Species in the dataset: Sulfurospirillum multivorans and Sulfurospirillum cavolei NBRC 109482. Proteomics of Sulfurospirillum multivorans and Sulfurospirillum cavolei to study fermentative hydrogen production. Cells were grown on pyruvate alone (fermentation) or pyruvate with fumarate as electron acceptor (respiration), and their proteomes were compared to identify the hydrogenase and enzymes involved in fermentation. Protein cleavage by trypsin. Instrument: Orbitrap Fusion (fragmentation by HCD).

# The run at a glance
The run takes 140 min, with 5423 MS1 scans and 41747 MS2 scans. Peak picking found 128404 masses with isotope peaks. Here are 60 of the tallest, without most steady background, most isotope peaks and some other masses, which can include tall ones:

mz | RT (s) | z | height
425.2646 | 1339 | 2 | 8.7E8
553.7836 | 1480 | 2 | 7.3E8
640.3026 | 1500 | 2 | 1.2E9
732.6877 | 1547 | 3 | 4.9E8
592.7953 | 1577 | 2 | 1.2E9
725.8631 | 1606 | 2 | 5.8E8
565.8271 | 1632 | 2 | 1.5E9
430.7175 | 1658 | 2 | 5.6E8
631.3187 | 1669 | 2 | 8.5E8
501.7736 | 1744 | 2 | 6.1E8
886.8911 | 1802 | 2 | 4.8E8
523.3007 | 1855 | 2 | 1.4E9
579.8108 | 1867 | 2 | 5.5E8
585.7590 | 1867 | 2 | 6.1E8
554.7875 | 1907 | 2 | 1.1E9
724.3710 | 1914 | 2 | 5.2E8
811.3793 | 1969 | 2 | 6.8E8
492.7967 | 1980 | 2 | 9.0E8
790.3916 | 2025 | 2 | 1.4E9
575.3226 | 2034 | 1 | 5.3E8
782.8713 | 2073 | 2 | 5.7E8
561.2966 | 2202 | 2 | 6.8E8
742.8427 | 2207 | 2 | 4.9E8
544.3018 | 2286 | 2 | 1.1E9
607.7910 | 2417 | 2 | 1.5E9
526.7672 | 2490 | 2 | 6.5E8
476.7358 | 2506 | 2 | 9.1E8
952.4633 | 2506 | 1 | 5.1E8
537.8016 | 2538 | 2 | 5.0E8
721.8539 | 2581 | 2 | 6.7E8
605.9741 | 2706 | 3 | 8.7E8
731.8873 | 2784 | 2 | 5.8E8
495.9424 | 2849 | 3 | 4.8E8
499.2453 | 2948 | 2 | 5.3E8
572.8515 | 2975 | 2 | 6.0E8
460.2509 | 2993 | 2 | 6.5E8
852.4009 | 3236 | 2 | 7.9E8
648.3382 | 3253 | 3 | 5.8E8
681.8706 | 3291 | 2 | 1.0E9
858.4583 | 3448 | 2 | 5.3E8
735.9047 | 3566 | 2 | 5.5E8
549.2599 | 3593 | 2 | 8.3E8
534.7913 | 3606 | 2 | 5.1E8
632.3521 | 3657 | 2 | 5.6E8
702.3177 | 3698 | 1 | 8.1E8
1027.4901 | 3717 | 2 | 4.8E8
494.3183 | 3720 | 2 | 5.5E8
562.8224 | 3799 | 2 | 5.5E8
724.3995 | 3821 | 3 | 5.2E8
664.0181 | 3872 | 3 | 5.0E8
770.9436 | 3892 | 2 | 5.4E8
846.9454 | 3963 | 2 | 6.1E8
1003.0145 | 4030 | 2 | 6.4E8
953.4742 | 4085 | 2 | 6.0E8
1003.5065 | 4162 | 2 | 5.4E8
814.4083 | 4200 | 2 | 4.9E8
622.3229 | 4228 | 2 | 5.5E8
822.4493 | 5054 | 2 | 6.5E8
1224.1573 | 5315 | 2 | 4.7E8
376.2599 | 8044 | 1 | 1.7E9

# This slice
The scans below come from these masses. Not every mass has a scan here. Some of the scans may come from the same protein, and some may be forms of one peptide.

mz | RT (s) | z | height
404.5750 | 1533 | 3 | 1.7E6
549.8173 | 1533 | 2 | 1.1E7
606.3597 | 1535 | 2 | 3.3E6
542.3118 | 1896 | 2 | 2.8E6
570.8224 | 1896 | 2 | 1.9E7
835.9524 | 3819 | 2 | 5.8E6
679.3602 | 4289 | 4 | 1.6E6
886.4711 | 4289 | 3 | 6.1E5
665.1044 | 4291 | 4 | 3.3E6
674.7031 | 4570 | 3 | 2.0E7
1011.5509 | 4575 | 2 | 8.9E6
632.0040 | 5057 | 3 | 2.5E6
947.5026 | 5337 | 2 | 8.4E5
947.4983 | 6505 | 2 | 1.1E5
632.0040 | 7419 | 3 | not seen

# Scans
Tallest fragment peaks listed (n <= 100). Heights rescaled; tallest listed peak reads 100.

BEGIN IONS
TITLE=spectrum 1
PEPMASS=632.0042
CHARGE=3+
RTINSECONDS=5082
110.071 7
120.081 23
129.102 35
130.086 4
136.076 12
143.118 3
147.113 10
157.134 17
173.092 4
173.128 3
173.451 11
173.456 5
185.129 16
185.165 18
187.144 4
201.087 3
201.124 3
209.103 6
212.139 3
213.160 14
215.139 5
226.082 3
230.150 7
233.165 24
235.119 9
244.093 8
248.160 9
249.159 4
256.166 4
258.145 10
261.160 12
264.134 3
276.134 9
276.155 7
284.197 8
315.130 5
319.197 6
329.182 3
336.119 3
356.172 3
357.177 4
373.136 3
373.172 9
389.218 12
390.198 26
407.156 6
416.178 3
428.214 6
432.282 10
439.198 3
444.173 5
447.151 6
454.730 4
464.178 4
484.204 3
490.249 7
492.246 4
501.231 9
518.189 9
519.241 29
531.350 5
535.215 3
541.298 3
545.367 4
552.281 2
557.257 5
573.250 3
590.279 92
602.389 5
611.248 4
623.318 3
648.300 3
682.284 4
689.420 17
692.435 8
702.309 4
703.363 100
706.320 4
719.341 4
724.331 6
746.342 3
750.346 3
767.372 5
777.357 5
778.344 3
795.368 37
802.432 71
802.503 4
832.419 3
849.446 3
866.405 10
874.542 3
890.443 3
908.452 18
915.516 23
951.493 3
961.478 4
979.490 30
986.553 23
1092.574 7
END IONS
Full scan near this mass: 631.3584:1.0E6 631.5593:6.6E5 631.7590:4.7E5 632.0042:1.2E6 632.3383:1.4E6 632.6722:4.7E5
Fragment assignments: 147.113 = y1 | 276.155 = y2 | 390.198 = y3 | 519.241 = y4 | 590.279 = y5 | 703.363 = y6 | 802.432 = y7 | 915.516 = y8 | 986.553 = y9 | 261.160 = b2 | 389.218 = b3 | 552.281 = b4 | 724.331 = b6 | 795.368 = b7 | 908.452 = b8 | 979.490 = b9 | 1092.574 = b10 | 129.102 = y1-H2O | 130.086 = y1-NH3 | 258.145 = y2-H2O | 373.172 = y3-NH3 | 501.231 = y4-H2O | 573.250 = y5-NH3 | 706.320 = b6-H2O | 777.357 = b7-H2O | 778.344 = b7-NH3 | 890.443 = b8-H2O | 961.478 = b9-H2O | 233.165 = a2 | 767.372 = a7 | 951.493 = a9 | 157.134 = int(AI-CO) | 173.092 = int(AE-CO) | 185.129 = int(AI) | 185.165 = int(IV-CO) | 201.087 = int(AE) | 213.160 = int(IV) | 226.082 = int(EN-H2O) | 244.093 = int(EN) | 256.166 = int(AIA) | 276.134 = int(FQ) | 284.197 = int(AIV) | 315.130 = int(AEN) | 336.119 = int(YGD) | 357.177 = int(GDAI) | 373.136 = int(ENE) | 407.156 = int(YGDA) | 428.214 = int(LAEN) | 439.198 = int(FQY) | 444.173 = int(AENE) | 464.178 = int(QYGD) | 120.081 = Imm-F | 136.076 = Imm-Y
Hits:
#1 IFQYGDAIAIVLAENEK | 99%

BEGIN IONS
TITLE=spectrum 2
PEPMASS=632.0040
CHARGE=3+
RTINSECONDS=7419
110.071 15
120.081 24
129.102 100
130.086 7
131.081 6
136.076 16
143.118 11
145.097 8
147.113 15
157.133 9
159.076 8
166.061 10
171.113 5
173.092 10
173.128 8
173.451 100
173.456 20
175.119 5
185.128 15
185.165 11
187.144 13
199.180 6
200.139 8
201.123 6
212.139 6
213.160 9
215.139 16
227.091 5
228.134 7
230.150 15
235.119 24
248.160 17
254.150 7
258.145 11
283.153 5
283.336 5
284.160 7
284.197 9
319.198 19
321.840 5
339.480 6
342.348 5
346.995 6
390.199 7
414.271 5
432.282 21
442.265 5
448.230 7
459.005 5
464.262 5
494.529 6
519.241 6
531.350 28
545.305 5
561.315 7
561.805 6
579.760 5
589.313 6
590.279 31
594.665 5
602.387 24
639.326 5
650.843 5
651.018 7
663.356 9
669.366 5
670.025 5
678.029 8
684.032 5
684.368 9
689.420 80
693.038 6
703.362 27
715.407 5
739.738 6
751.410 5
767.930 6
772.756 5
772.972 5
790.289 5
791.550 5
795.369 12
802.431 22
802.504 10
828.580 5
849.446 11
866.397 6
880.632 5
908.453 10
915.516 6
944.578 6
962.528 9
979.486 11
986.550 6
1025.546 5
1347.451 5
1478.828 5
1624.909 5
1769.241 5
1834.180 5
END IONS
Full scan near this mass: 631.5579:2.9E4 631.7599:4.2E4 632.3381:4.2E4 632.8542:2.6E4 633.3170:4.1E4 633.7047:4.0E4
Same precursor as scan 1, but 39 min later. Shared peaks include scan 1's y1, y3, y4, y5, y6, y7, y8 and y9.
Fragment assignments: 147.113 = y1 | 390.199 = y3 | 519.241 = y4 | 590.279 = y5 | 703.362 = y6 | 802.431 = y7 | 915.516 = y8 | 986.550 = y9 | 795.369 = b7 | 908.453 = b8 | 979.486 = b9 | 129.102 = y1-H2O | 130.086 = y1-NH3 | 258.145 = y2-H2O | 663.356 = y13-NH3²⁺ | 120.081 = Imm-F | 136.076 = Imm-Y
Hits:
#1 IFQYGDAIAIVLAENEK | 99%
Another precursor seems to contribute: TKPHVNIGTIGHVDHGKTTLTAAISAVLATK, 5+, precursor 631.16. Ions: 230.150 = b2 | 248.160 = y2 | 319.198 = y3 | 432.282 = y4 | 464.262 = b4 | 531.350 = y5 | 602.387 = y6 | 689.420 = y7 | 802.504 = y8 | 944.578 = y10

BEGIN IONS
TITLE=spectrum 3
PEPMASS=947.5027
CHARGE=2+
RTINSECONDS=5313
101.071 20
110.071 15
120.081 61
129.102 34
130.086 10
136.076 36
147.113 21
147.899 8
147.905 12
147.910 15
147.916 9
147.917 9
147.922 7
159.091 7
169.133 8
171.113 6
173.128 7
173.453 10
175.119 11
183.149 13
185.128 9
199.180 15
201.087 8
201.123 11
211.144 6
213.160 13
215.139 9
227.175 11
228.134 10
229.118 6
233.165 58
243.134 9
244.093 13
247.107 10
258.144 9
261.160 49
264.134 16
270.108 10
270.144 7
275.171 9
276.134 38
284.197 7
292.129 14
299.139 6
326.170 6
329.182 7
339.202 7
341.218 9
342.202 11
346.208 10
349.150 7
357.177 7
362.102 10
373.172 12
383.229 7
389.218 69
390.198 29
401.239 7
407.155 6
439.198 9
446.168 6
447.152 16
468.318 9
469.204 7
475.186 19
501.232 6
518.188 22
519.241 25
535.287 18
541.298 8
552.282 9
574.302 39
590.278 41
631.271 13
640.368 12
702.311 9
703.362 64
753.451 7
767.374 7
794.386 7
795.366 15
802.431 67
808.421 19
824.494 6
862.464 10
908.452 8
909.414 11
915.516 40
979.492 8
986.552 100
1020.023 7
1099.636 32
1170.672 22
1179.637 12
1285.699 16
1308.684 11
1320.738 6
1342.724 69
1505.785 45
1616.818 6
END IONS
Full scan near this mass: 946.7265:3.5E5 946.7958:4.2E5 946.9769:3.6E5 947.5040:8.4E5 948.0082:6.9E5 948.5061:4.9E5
Same neutral mass as scan 1, in a different charge state, but 4 min later. Shared peaks include scan 1's y1, y3, y4, y5, y6, y7, y8 and y9.
Fragment assignments: 147.113 = y1 | 390.198 = y3 | 519.241 = y4 | 590.278 = y5 | 703.362 = y6 | 802.431 = y7 | 915.516 = y8 | 986.552 = y9 | 1099.636 = y10 | 1170.672 = y11 | 1285.699 = y12 | 1342.724 = y13 | 1505.785 = y14 | 261.160 = b2 | 389.218 = b3 | 552.282 = b4 | 795.366 = b7 | 908.452 = b8 | 979.492 = b9 | 129.102 = y1-H2O | 130.086 = y1-NH3 | 258.144 = y2-H2O | 373.172 = y3-NH3 | 501.232 = y4-H2O | 1616.818 = y15-NH3 | 808.421 = y15-H2O²⁺ | 233.165 = a2 | 767.374 = a7 | 185.128 = int(AI) | 201.087 = int(AE) | 213.160 = int(IV) | 244.093 = int(EN) | 264.134 = int(QY-CO) | 276.134 = int(FQ) | 284.197 = int(AIV) | 292.129 = int(QY) | 349.150 = int(QYG) | 357.177 = int(GDAI) | 407.155 = int(YGDA) | 439.198 = int(FQY) | 101.071 = Imm-Q | 120.081 = Imm-F | 136.076 = Imm-Y
Hits:
#1 IFQYGDAIAIVLAENEK | 99%

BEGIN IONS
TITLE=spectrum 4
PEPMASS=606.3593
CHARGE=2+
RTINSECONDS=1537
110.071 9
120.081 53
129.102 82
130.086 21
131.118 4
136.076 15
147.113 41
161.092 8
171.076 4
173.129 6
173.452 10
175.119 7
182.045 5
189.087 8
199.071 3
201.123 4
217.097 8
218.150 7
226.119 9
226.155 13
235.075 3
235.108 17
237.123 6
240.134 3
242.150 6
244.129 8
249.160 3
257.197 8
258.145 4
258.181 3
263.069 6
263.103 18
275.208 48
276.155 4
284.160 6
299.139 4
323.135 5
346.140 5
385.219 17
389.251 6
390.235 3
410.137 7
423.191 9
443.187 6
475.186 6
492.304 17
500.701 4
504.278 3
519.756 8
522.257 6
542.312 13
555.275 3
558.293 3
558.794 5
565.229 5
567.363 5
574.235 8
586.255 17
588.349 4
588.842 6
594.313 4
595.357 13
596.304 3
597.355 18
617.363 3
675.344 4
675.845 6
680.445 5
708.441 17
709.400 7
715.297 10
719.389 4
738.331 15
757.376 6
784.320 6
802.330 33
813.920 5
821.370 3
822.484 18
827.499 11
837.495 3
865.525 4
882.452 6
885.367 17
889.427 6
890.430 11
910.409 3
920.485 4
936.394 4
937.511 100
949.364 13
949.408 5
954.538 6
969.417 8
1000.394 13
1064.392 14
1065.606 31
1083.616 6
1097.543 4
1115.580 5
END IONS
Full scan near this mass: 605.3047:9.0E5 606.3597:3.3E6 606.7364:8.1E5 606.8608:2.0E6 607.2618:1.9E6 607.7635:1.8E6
Fragment assignments: 147.113 = y1 | 275.208 = y2 | 390.235 = y3 | 504.278 = y4 | 617.363 = y5 | 827.499 = y7 | 492.304 = y8²⁺ | 385.219 = b3 | 595.357 = b5 | 708.441 = b6 | 822.484 = b7 | 937.511 = b8 | 1065.606 = b9 | 129.102 = y1-H2O | 130.086 = y1-NH3 | 257.197 = y2-H2O | 258.181 = y2-NH3 | 920.485 = b8-NH3 | 201.123 = a2 | 567.363 = a5 | 680.445 = a6 | 597.355 = prec-H2O²⁺
Hits:
#1 LDRPILNDKK | 99%

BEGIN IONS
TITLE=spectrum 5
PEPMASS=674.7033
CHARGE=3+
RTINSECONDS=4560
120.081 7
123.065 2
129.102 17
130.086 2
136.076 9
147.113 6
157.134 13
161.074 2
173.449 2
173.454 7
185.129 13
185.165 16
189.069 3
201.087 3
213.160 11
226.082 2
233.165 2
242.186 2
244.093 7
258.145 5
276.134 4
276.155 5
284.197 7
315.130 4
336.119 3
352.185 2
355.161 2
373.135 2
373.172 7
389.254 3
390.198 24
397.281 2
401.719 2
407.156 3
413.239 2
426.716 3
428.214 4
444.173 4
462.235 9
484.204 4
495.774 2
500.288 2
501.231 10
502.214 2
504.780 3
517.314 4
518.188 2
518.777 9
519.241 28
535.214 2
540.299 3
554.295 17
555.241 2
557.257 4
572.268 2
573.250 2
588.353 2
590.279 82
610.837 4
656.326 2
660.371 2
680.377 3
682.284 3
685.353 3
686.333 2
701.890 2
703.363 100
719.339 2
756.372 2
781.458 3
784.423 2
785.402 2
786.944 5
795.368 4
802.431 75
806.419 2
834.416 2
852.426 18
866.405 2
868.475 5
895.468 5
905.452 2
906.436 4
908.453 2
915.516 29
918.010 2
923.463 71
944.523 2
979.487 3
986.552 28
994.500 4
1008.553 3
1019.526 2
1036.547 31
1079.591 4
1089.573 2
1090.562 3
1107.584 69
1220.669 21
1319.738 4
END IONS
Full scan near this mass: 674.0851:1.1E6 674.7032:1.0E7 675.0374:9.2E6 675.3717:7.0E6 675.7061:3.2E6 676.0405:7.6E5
Relative to scan 3, this peptide measures about 128.10 Da heavier. Recurring here: scan 3's y1, y3, y4, y5, y6, y7, y8 and y9. Shifted by that mass: that scan's b2 to 389.254 (b3 here), b3 to 517.314 (b4 here), b4 to 680.377 (b5 here), b7 to 923.463 (b8 here), b8 to 1036.547 (b9 here).
Fragment assignments: 147.113 = y1 | 276.155 = y2 | 390.198 = y3 | 519.241 = y4 | 590.279 = y5 | 703.363 = y6 | 352.185 = y6²⁺ | 802.431 = y7 | 401.719 = y7²⁺ | 915.516 = y8 | 986.552 = y9 | 242.186 = b2 | 389.254 = b3 | 517.314 = b4 | 680.377 = b5 | 852.426 = b7 | 426.716 = b7²⁺ | 923.463 = b8 | 462.235 = b8²⁺ | 1036.547 = b9 | 518.777 = b9²⁺ | 1107.584 = b10 | 554.295 = b10²⁺ | 1220.669 = b11 | 610.837 = b11²⁺ | 1319.738 = b12 | 660.371 = b12²⁺ | 129.102 = y1-H2O | 130.086 = y1-NH3 | 258.145 = y2-H2O | 373.172 = y3-NH3 | 501.231 = y4-H2O | 502.214 = y4-NH3 | 572.268 = y5-H2O | 573.250 = y5-NH3 | 685.353 = y6-H2O | 686.333 = y6-NH3 | 784.423 = y7-H2O | 785.402 = y7-NH3 | 500.288 = b4-NH3 | 834.416 = b7-H2O | 905.452 = b8-H2O | 906.436 = b8-NH3 | 1019.526 = b9-NH3 | 1089.573 = b10-H2O | 1090.562 = b10-NH3 | 895.468 = a8 | 1008.553 = a9 | 1079.591 = a10 | 157.134 = int(AI-CO) | 185.129 = int(AI) | 185.165 = int(IV-CO) | 201.087 = int(AE) | 213.160 = int(IV) | 226.082 = int(EN-H2O) | 244.093 = int(EN) | 276.134 = int(FQ) | 284.197 = int(AIV) | 315.130 = int(AEN) | 336.119 = int(YGD) | 373.135 = int(ENE) | 397.281 = int(IAIV) | 407.156 = int(YGDA) | 413.239 = int(VLAE) | 428.214 = int(LAEN) | 444.173 = int(AENE) | 120.081 = Imm-F | 136.076 = Imm-Y
Hits:
#1 KIFQYGDAIAIVLAENEK | 99%

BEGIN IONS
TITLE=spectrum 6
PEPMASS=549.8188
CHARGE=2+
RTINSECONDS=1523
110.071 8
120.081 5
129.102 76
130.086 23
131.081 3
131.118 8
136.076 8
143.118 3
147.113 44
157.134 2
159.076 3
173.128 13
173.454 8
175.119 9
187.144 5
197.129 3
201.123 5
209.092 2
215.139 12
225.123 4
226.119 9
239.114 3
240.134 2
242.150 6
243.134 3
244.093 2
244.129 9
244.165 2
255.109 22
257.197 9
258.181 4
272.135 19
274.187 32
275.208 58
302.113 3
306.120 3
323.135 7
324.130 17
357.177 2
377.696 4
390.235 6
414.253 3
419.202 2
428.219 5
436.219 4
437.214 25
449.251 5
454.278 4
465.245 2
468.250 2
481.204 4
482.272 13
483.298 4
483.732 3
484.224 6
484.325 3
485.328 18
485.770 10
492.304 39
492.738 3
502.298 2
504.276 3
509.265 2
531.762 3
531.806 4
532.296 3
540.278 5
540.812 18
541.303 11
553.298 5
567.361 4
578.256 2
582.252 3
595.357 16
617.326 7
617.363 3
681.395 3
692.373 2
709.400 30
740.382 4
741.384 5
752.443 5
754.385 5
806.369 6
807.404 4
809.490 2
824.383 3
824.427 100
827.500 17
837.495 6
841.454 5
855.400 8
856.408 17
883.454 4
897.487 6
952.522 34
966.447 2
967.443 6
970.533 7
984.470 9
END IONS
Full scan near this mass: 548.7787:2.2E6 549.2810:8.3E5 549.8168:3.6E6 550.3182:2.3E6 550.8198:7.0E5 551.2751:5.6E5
Relative to scan 4, the neutral mass is about 113.08 Da lighter. Recurring here: scan 4's y1, y2, y3, y4, y5, y7 and y8²⁺. Shifted by that mass: that scan's b3 to 272.135 (b2 here), b5 to 482.272 (b4 here), b6 to 595.357 (b5 here), b7 to 709.400 (b6 here), b8 to 824.427 (b7 here).
Fragment assignments: 147.113 = y1 | 275.208 = y2 | 390.235 = y3 | 504.276 = y4 | 617.363 = y5 | 827.500 = y7 | 414.253 = y7²⁺ | 492.304 = y8²⁺ | 272.135 = b2 | 482.272 = b4 | 595.357 = b5 | 709.400 = b6 | 824.427 = b7 | 952.522 = b8 | 129.102 = y1-H2O | 130.086 = y1-NH3 | 257.197 = y2-H2O | 258.181 = y2-NH3 | 244.129 = y4-NH3²⁺ | 809.490 = y7-H2O | 483.298 = y8-H2O²⁺ | 255.109 = b2-NH3 | 465.245 = b4-NH3 | 692.373 = b6-NH3 | 807.404 = b7-NH3 | 468.250 = b8-NH3²⁺ | 454.278 = a4 | 567.361 = a5 | 540.812 = prec-H2O²⁺ | 541.303 = prec-NH3²⁺ | 553.298 = int(PILND) | 681.395 = int(PILNDK)
Hits:
#1 DRPILNDKK | 99%

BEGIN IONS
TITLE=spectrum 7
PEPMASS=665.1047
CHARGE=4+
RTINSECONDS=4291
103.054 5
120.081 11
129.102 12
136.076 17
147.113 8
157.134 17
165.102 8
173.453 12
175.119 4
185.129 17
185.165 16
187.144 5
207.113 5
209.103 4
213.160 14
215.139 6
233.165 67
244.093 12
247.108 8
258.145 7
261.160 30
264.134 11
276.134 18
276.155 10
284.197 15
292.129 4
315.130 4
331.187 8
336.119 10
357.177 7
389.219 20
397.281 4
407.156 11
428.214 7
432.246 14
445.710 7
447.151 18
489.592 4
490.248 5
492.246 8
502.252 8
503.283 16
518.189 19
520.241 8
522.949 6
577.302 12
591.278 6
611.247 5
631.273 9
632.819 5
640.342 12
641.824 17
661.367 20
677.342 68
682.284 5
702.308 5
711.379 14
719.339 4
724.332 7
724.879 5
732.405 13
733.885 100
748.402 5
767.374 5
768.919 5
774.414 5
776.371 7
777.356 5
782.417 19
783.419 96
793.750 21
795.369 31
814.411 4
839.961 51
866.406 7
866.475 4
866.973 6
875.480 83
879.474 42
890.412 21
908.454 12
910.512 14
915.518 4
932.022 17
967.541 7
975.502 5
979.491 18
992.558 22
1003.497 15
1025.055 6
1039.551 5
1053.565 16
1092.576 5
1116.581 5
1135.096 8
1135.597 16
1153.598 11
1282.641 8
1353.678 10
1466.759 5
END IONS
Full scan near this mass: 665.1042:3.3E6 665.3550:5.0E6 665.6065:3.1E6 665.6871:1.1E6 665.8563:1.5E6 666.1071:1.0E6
Relative to scan 3, this peptide measures about 763.40 Da heavier. Shared peaks include scan 3's b2, b3, b7, b8, b9 and y1. Shifted by that mass: scan 3's y3 to 1153.598 (y11 here), y4 to 1282.641 (y12 here), y5 to 1353.678 (y13 here), y6 to 1466.759 (y14 here).
Fragment assignments: 147.113 = y1 | 276.155 = y2 | 432.246 = y4 | 503.283 = y5 | 640.342 = y6 | 711.379 = y7 | 782.417 = y8 | 910.512 = y9 | 1039.551 = y10 | 1153.598 = y11 | 577.302 = y11²⁺ | 1282.641 = y12 | 641.824 = y12²⁺ | 428.214 = y12³⁺ | 1353.678 = y13 | 677.342 = y13²⁺ | 1466.759 = y14 | 733.885 = y14²⁺ | 489.592 = y14³⁺ | 783.419 = y15²⁺ | 839.961 = y16²⁺ | 875.480 = y17²⁺ | 932.022 = y18²⁺ | 967.541 = y19²⁺ | 1025.055 = y20²⁺ | 1053.565 = y21²⁺ | 1135.096 = y22²⁺ | 261.160 = b2 | 389.219 = b3 | 724.332 = b6 | 795.369 = b7 | 908.454 = b8 | 979.491 = b9 | 1092.576 = b10 | 129.102 = y1-H2O | 258.145 = y2-H2O | 1135.597 = y11-H2O | 632.819 = y12-H2O²⁺ | 724.879 = y14-H2O²⁺ | 774.414 = y15-H2O²⁺ | 866.475 = y17-H2O²⁺ | 866.973 = y17-NH3²⁺ | 777.356 = b7-H2O | 233.165 = a2 | 767.374 = a7 | 157.134 = int(AI-CO) | 185.129 = int(AI) | 185.165 = int(IV-CO) | 209.103 = int(AH) | 213.160 = int(IV) | 244.093 = int(EN) | 264.134 = int(QY-CO) | 276.134 = int(FQ) | 284.197 = int(AIV) | 292.129 = int(QY) | 315.130 = int(AEN) | 336.119 = int(YGD) | 357.177 = int(GDAI) | 397.281 = int(IAIV) | 407.156 = int(YGDA) | 120.081 = Imm-F | 136.076 = Imm-Y
Hits:
#1 IFQYGDAIAIVLAENEKAAHAGVEK | 99%

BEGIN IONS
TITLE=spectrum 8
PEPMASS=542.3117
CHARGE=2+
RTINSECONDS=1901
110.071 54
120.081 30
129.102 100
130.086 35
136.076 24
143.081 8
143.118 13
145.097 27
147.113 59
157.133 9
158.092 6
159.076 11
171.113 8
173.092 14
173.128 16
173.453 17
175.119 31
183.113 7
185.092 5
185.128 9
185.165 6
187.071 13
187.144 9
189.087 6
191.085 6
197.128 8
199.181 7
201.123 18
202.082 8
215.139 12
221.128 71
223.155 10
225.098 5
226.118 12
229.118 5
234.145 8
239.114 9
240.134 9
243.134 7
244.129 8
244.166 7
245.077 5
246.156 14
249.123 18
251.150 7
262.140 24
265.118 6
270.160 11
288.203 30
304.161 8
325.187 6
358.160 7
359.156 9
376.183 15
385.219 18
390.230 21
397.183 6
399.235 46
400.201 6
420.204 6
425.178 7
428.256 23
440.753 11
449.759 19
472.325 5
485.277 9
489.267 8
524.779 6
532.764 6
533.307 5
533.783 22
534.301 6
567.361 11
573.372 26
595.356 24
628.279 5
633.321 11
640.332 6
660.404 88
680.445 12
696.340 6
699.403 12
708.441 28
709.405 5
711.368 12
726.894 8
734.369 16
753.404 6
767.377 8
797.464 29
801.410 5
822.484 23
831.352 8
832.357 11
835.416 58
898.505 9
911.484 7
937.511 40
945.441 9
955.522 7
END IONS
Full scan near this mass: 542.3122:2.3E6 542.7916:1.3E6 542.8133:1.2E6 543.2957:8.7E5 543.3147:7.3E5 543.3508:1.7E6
Compared with scan 4, this peptide measures about 128.10 Da lighter. Shared peaks include scan 4's b3, b5, b6, b7, b8 and y1. Shifted by that mass, divided by the ion's charge: that scan's y3 to 262.140 (y2 here), y4 to 376.183 (y3 here), y5 to 489.267 (y4 here), y7 to 699.403 (y6 here), y8²⁺ to 428.256 (y7²⁺ here).
Fragment assignments: 147.113 = y1 | 262.140 = y2 | 376.183 = y3 | 489.267 = y4 | 699.403 = y6 | 428.256 = y7²⁺ | 229.118 = b2 | 385.219 = b3 | 595.356 = b5 | 708.441 = b6 | 822.484 = b7 | 937.511 = b8 | 129.102 = y1-H2O | 130.086 = y1-NH3 | 244.129 = y2-H2O | 359.156 = y3-NH3 | 201.123 = a2 | 567.361 = a5 | 680.445 = a6 | 533.307 = prec-H2O²⁺
Hits:
#1 LDRPILNDK | 99%

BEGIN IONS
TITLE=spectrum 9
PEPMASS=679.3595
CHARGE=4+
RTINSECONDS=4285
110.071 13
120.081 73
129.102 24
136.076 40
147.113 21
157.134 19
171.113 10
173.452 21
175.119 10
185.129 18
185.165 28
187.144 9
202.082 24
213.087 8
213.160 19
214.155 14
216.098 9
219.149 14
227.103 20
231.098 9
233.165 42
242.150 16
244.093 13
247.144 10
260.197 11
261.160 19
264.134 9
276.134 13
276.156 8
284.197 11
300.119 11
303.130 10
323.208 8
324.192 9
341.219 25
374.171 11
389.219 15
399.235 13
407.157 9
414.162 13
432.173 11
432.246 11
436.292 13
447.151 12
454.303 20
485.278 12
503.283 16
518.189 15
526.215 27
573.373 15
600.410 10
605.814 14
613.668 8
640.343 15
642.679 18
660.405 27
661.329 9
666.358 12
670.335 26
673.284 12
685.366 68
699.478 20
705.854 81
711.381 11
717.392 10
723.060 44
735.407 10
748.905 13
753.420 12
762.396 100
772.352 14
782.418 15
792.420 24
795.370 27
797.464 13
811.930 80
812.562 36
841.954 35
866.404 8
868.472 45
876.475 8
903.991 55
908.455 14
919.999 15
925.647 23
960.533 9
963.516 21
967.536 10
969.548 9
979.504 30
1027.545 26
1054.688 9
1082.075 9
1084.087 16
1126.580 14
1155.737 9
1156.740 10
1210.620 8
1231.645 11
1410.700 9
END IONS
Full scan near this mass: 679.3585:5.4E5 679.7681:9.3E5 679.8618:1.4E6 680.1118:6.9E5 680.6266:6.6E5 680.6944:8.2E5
Relative to scan 7, the neutral mass is about 57.02 Da heavier. The peaks in common include scan 7's b8, y1, y2, y4, y5, y6, y7 and y8. Shifted by that mass, divided by the ion's charge: that scan's y9 to 967.536, y11 to 1210.620, y11²⁺ to 605.814, y12²⁺ to 670.335, y13 to 1410.700.
Fragment assignments: 147.113 = y1 | 276.156 = y2 | 432.246 = y4 | 503.283 = y5 | 640.343 = y6 | 711.381 = y7 | 782.418 = y8 | 967.536 = y9 | 1210.620 = y11 | 605.814 = y11²⁺ | 670.335 = y12²⁺ | 1410.700 = y13 | 705.854 = y13²⁺ | 762.396 = y14²⁺ | 811.930 = y15²⁺ | 868.472 = y16²⁺ | 903.991 = y17²⁺ | 960.533 = y18²⁺ | 1082.075 = y21²⁺ | 261.160 = b2 | 389.219 = b3 | 795.370 = b7 | 908.455 = b8 | 129.102 = y1-H2O | 485.278 = y5-H2O | 661.329 = y12-H2O²⁺ | 233.165 = a2 | 157.134 = int(AI-CO) | 185.129 = int(AI) | 185.165 = int(IV-CO) | 213.160 = int(IV) | 216.098 = int(EN-CO) | 244.093 = int(EN) | 276.134 = int(FQ) | 284.197 = int(AIV) | 407.157 = int(YGDA) | 110.071 = Imm-H | 120.081 = Imm-F | 136.076 = Imm-Y
Hits:
#1 IFQYGDAIAIVLAENEK[+57.0215]AAHAGVEK | 90%

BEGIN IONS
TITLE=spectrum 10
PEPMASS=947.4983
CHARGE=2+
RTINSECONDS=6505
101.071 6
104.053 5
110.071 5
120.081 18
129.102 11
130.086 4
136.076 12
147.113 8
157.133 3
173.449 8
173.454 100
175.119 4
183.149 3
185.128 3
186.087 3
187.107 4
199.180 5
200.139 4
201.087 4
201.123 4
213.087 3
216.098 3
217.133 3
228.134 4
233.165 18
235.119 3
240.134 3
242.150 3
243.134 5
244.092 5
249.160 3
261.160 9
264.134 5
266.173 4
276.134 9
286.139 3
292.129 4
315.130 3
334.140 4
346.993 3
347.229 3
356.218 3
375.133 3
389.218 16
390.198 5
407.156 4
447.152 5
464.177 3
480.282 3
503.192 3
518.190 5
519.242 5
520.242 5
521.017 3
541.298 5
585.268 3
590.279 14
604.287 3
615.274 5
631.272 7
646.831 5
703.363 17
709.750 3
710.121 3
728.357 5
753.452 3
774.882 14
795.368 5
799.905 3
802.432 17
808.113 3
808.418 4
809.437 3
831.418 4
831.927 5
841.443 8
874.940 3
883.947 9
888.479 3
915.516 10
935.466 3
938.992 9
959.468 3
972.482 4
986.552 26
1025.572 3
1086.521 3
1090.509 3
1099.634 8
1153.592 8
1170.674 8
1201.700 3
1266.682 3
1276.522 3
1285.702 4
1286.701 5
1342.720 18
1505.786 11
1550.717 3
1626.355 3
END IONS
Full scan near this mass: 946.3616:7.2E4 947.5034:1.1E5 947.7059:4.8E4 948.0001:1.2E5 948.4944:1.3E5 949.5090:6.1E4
The same neutral mass as scan 2, at another charge, but 15 min earlier. Recurring here: that scan's y1, y3, y4, y5, y6, y7, y8 and y9.
Fragment assignments: 147.113 = y1 | 390.198 = y3 | 519.242 = y4 | 590.279 = y5 | 703.363 = y6 | 802.432 = y7 | 915.516 = y8 | 986.552 = y9 | 1099.634 = y10 | 1170.674 = y11 | 1285.702 = y12 | 1342.720 = y13 | 1505.786 = y14 | 261.160 = b2 | 389.218 = b3 | 795.368 = b7 | 129.102 = y1-H2O | 130.086 = y1-NH3 | 808.418 = y15-H2O²⁺ | 233.165 = a2 | 938.992 = prec-NH3²⁺ | 244.092 = int(GDA) | 315.130 = int(AEN) | 407.156 = int(YGDA) | 464.177 = int(QYGD) | 101.071 = Imm-Q | 120.081 = Imm-F | 136.076 = Imm-Y | 1286.701 = y12 M+1
Hits:
#1 IFQYGDAIAIVLAENEK | 99%

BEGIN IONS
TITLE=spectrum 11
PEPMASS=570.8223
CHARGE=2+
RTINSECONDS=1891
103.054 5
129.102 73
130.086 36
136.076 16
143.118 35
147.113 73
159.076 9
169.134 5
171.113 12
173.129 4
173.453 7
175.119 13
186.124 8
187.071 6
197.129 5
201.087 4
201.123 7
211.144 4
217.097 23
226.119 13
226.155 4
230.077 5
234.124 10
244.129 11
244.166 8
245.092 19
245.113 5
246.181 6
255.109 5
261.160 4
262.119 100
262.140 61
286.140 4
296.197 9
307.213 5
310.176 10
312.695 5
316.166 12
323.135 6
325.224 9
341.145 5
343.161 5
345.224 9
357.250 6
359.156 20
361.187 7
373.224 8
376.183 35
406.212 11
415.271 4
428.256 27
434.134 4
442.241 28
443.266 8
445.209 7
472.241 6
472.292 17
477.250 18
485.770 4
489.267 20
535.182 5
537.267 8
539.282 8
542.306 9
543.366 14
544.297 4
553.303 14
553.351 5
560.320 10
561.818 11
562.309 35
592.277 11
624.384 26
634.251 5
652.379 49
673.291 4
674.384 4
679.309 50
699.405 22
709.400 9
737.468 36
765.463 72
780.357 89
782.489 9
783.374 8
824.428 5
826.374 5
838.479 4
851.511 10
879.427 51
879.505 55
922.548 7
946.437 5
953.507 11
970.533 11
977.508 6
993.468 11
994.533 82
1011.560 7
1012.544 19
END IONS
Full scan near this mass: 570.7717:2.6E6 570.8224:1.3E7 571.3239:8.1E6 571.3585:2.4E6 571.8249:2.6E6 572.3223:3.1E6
Against scan 8, the neutral mass is about 57.02 Da heavier. The two peak together, so the shorter may have broken off the longer in the ion source. The peaks in common include that scan's y1, y2, y3, y4, y6 and y7²⁺. Moved by the same mass: scan 8's b2 to 286.140 (b3 here), b3 to 442.241 (b4 here), b5 to 652.379 (b6 here), b6 to 765.463 (b7 here), b7 to 879.505 (b8 here).
Fragment assignments: 147.113 = y1 | 262.140 = y2 | 376.183 = y3 | 489.267 = y4 | 699.405 = y6 | 428.256 = y7²⁺ | 970.533 = y8 | 485.770 = y8²⁺ | 542.306 = y9²⁺ | 171.113 = b2 | 286.140 = b3 | 442.241 = b4 | 652.379 = b6 | 765.463 = b7 | 879.505 = b8 | 994.533 = b9 | 129.102 = y1-H2O | 130.086 = y1-NH3 | 244.129 = y2-H2O | 245.113 = y2-NH3 | 359.156 = y3-NH3 | 472.241 = y4-NH3 | 838.479 = y7-NH3 | 953.507 = y8-NH3 | 977.508 = b9-NH3 | 143.118 = a2 | 624.384 = a6 | 737.468 = a7 | 851.511 = a8 | 561.818 = prec-H2O²⁺ | 562.309 = prec-NH3²⁺ | 211.144 = int(PI) | 230.077 = int(ND) | 343.161 = int(LND)
Hits:
#1 GLDRPILNDK | 99%

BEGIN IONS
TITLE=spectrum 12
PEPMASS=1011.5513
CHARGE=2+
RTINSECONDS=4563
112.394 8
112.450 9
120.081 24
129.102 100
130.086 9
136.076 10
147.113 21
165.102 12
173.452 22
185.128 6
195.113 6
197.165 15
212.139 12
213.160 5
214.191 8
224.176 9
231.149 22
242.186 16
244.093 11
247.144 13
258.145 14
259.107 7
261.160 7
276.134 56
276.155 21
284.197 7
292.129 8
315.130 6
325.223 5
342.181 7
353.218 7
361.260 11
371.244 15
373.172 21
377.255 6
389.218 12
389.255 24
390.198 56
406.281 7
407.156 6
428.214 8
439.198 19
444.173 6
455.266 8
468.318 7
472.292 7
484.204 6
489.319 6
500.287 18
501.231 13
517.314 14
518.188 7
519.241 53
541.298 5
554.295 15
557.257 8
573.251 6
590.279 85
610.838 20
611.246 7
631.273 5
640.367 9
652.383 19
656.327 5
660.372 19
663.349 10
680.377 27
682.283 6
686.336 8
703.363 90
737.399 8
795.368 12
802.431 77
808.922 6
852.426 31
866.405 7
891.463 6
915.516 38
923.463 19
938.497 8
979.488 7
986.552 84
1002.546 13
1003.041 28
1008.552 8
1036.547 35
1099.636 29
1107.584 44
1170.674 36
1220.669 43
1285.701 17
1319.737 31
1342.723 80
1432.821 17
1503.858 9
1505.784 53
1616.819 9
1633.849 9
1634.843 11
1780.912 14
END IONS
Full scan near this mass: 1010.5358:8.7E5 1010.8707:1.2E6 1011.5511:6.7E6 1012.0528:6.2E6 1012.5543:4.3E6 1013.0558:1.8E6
The same neutral mass as scan 5, at another charge and at about the same time. Recurring here: that scan's y2, y3, y4, y5, y6, y7, y8 and y9.
Fragment assignments: 147.113 = y1 | 276.155 = y2 | 390.198 = y3 | 519.241 = y4 | 590.279 = y5 | 703.363 = y6 | 802.431 = y7 | 915.516 = y8 | 986.552 = y9 | 1099.636 = y10 | 1170.674 = y11 | 1285.701 = y12 | 1342.723 = y13 | 1505.784 = y14 | 1633.849 = y15 | 1780.912 = y16 | 242.186 = b2 | 389.255 = b3 | 517.314 = b4 | 680.377 = b5 | 737.399 = b6 | 852.426 = b7 | 923.463 = b8 | 1036.547 = b9 | 1107.584 = b10 | 554.295 = b10²⁺ | 1220.669 = b11 | 610.838 = b11²⁺ | 1319.737 = b12 | 660.372 = b12²⁺ | 1432.821 = b13 | 1503.858 = b14 | 938.497 = b17²⁺ | 129.102 = y1-H2O | 130.086 = y1-NH3 | 258.145 = y2-H2O | 373.172 = y3-NH3 | 501.231 = y4-H2O | 573.251 = y5-NH3 | 686.336 = y6-NH3 | 1616.819 = y15-NH3 | 224.176 = b2-H2O | 371.244 = b3-H2O | 500.287 = b4-NH3 | 663.349 = b5-NH3 | 214.191 = a2 | 361.260 = a3 | 489.319 = a4 | 652.383 = a5 | 1008.552 = a9 | 1002.546 = prec-H2O²⁺ | 1003.041 = prec-NH3²⁺ | 185.128 = int(AI) | 213.160 = int(IV) | 244.093 = int(EN) | 261.160 = int(IF) | 276.134 = int(FQ) | 284.197 = int(AIV) | 292.129 = int(QY) | 315.130 = int(AEN) | 389.218 = int(IFQ) | 407.156 = int(YGDA) | 428.214 = int(LAEN) | 439.198 = int(FQY) | 444.173 = int(AENE) | 120.081 = Imm-F | 136.076 = Imm-Y | 1634.843 = y15 M+1
Hits:
#1 KIFQYGDAIAIVLAENEK | 99%

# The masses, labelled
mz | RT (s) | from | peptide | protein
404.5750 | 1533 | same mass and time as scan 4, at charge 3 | LDRPILNDKK | Aldehyde oxidoreductase (A0AA86AMD8)
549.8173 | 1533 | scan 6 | DRPILNDKK | Aldehyde oxidoreductase (A0AA86AMD8)
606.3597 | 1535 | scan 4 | LDRPILNDKK | Aldehyde oxidoreductase (A0AA86AMD8)
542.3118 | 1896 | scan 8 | LDRPILNDK | Aldehyde oxidoreductase (A0AA86AMD8)
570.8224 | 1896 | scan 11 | GLDRPILNDK | Aldehyde oxidoreductase (A0AA86AMD8)
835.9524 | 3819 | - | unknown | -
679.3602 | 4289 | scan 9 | IFQYGDAIAIVLAENEK[+57.0215]AAHAGVEK | Aldehyde oxidoreductase (A0AA86AMD8)
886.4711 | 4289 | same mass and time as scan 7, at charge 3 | IFQYGDAIAIVLAENEKAAHAGVEK | Aldehyde oxidoreductase (A0AA86AMD8)
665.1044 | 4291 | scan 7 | IFQYGDAIAIVLAENEKAAHAGVEK | Aldehyde oxidoreductase (A0AA86AMD8)
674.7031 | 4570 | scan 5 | KIFQYGDAIAIVLAENEK | Aldehyde oxidoreductase (A0AA86AMD8)
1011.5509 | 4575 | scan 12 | KIFQYGDAIAIVLAENEK | Aldehyde oxidoreductase (A0AA86AMD8)
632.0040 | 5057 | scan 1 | IFQYGDAIAIVLAENEK | Aldehyde oxidoreductase (A0AA86AMD8)
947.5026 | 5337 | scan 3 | IFQYGDAIAIVLAENEK | Aldehyde oxidoreductase (A0AA86AMD8)
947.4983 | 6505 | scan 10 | IFQYGDAIAIVLAENEK | Aldehyde oxidoreductase (A0AA86AMD8)
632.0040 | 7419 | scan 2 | IFQYGDAIAIVLAENEK | Aldehyde oxidoreductase (A0AA86AMD8)

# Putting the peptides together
- Scans 1, 2, 3, 4, 5, 6, 7, 8, 9, 10, 11 and 12: 7 peptides of Aldehyde oxidoreductase (SMUL_2101, A0AA86AMD8). These scans cover residues 263-298 of its 906 residues.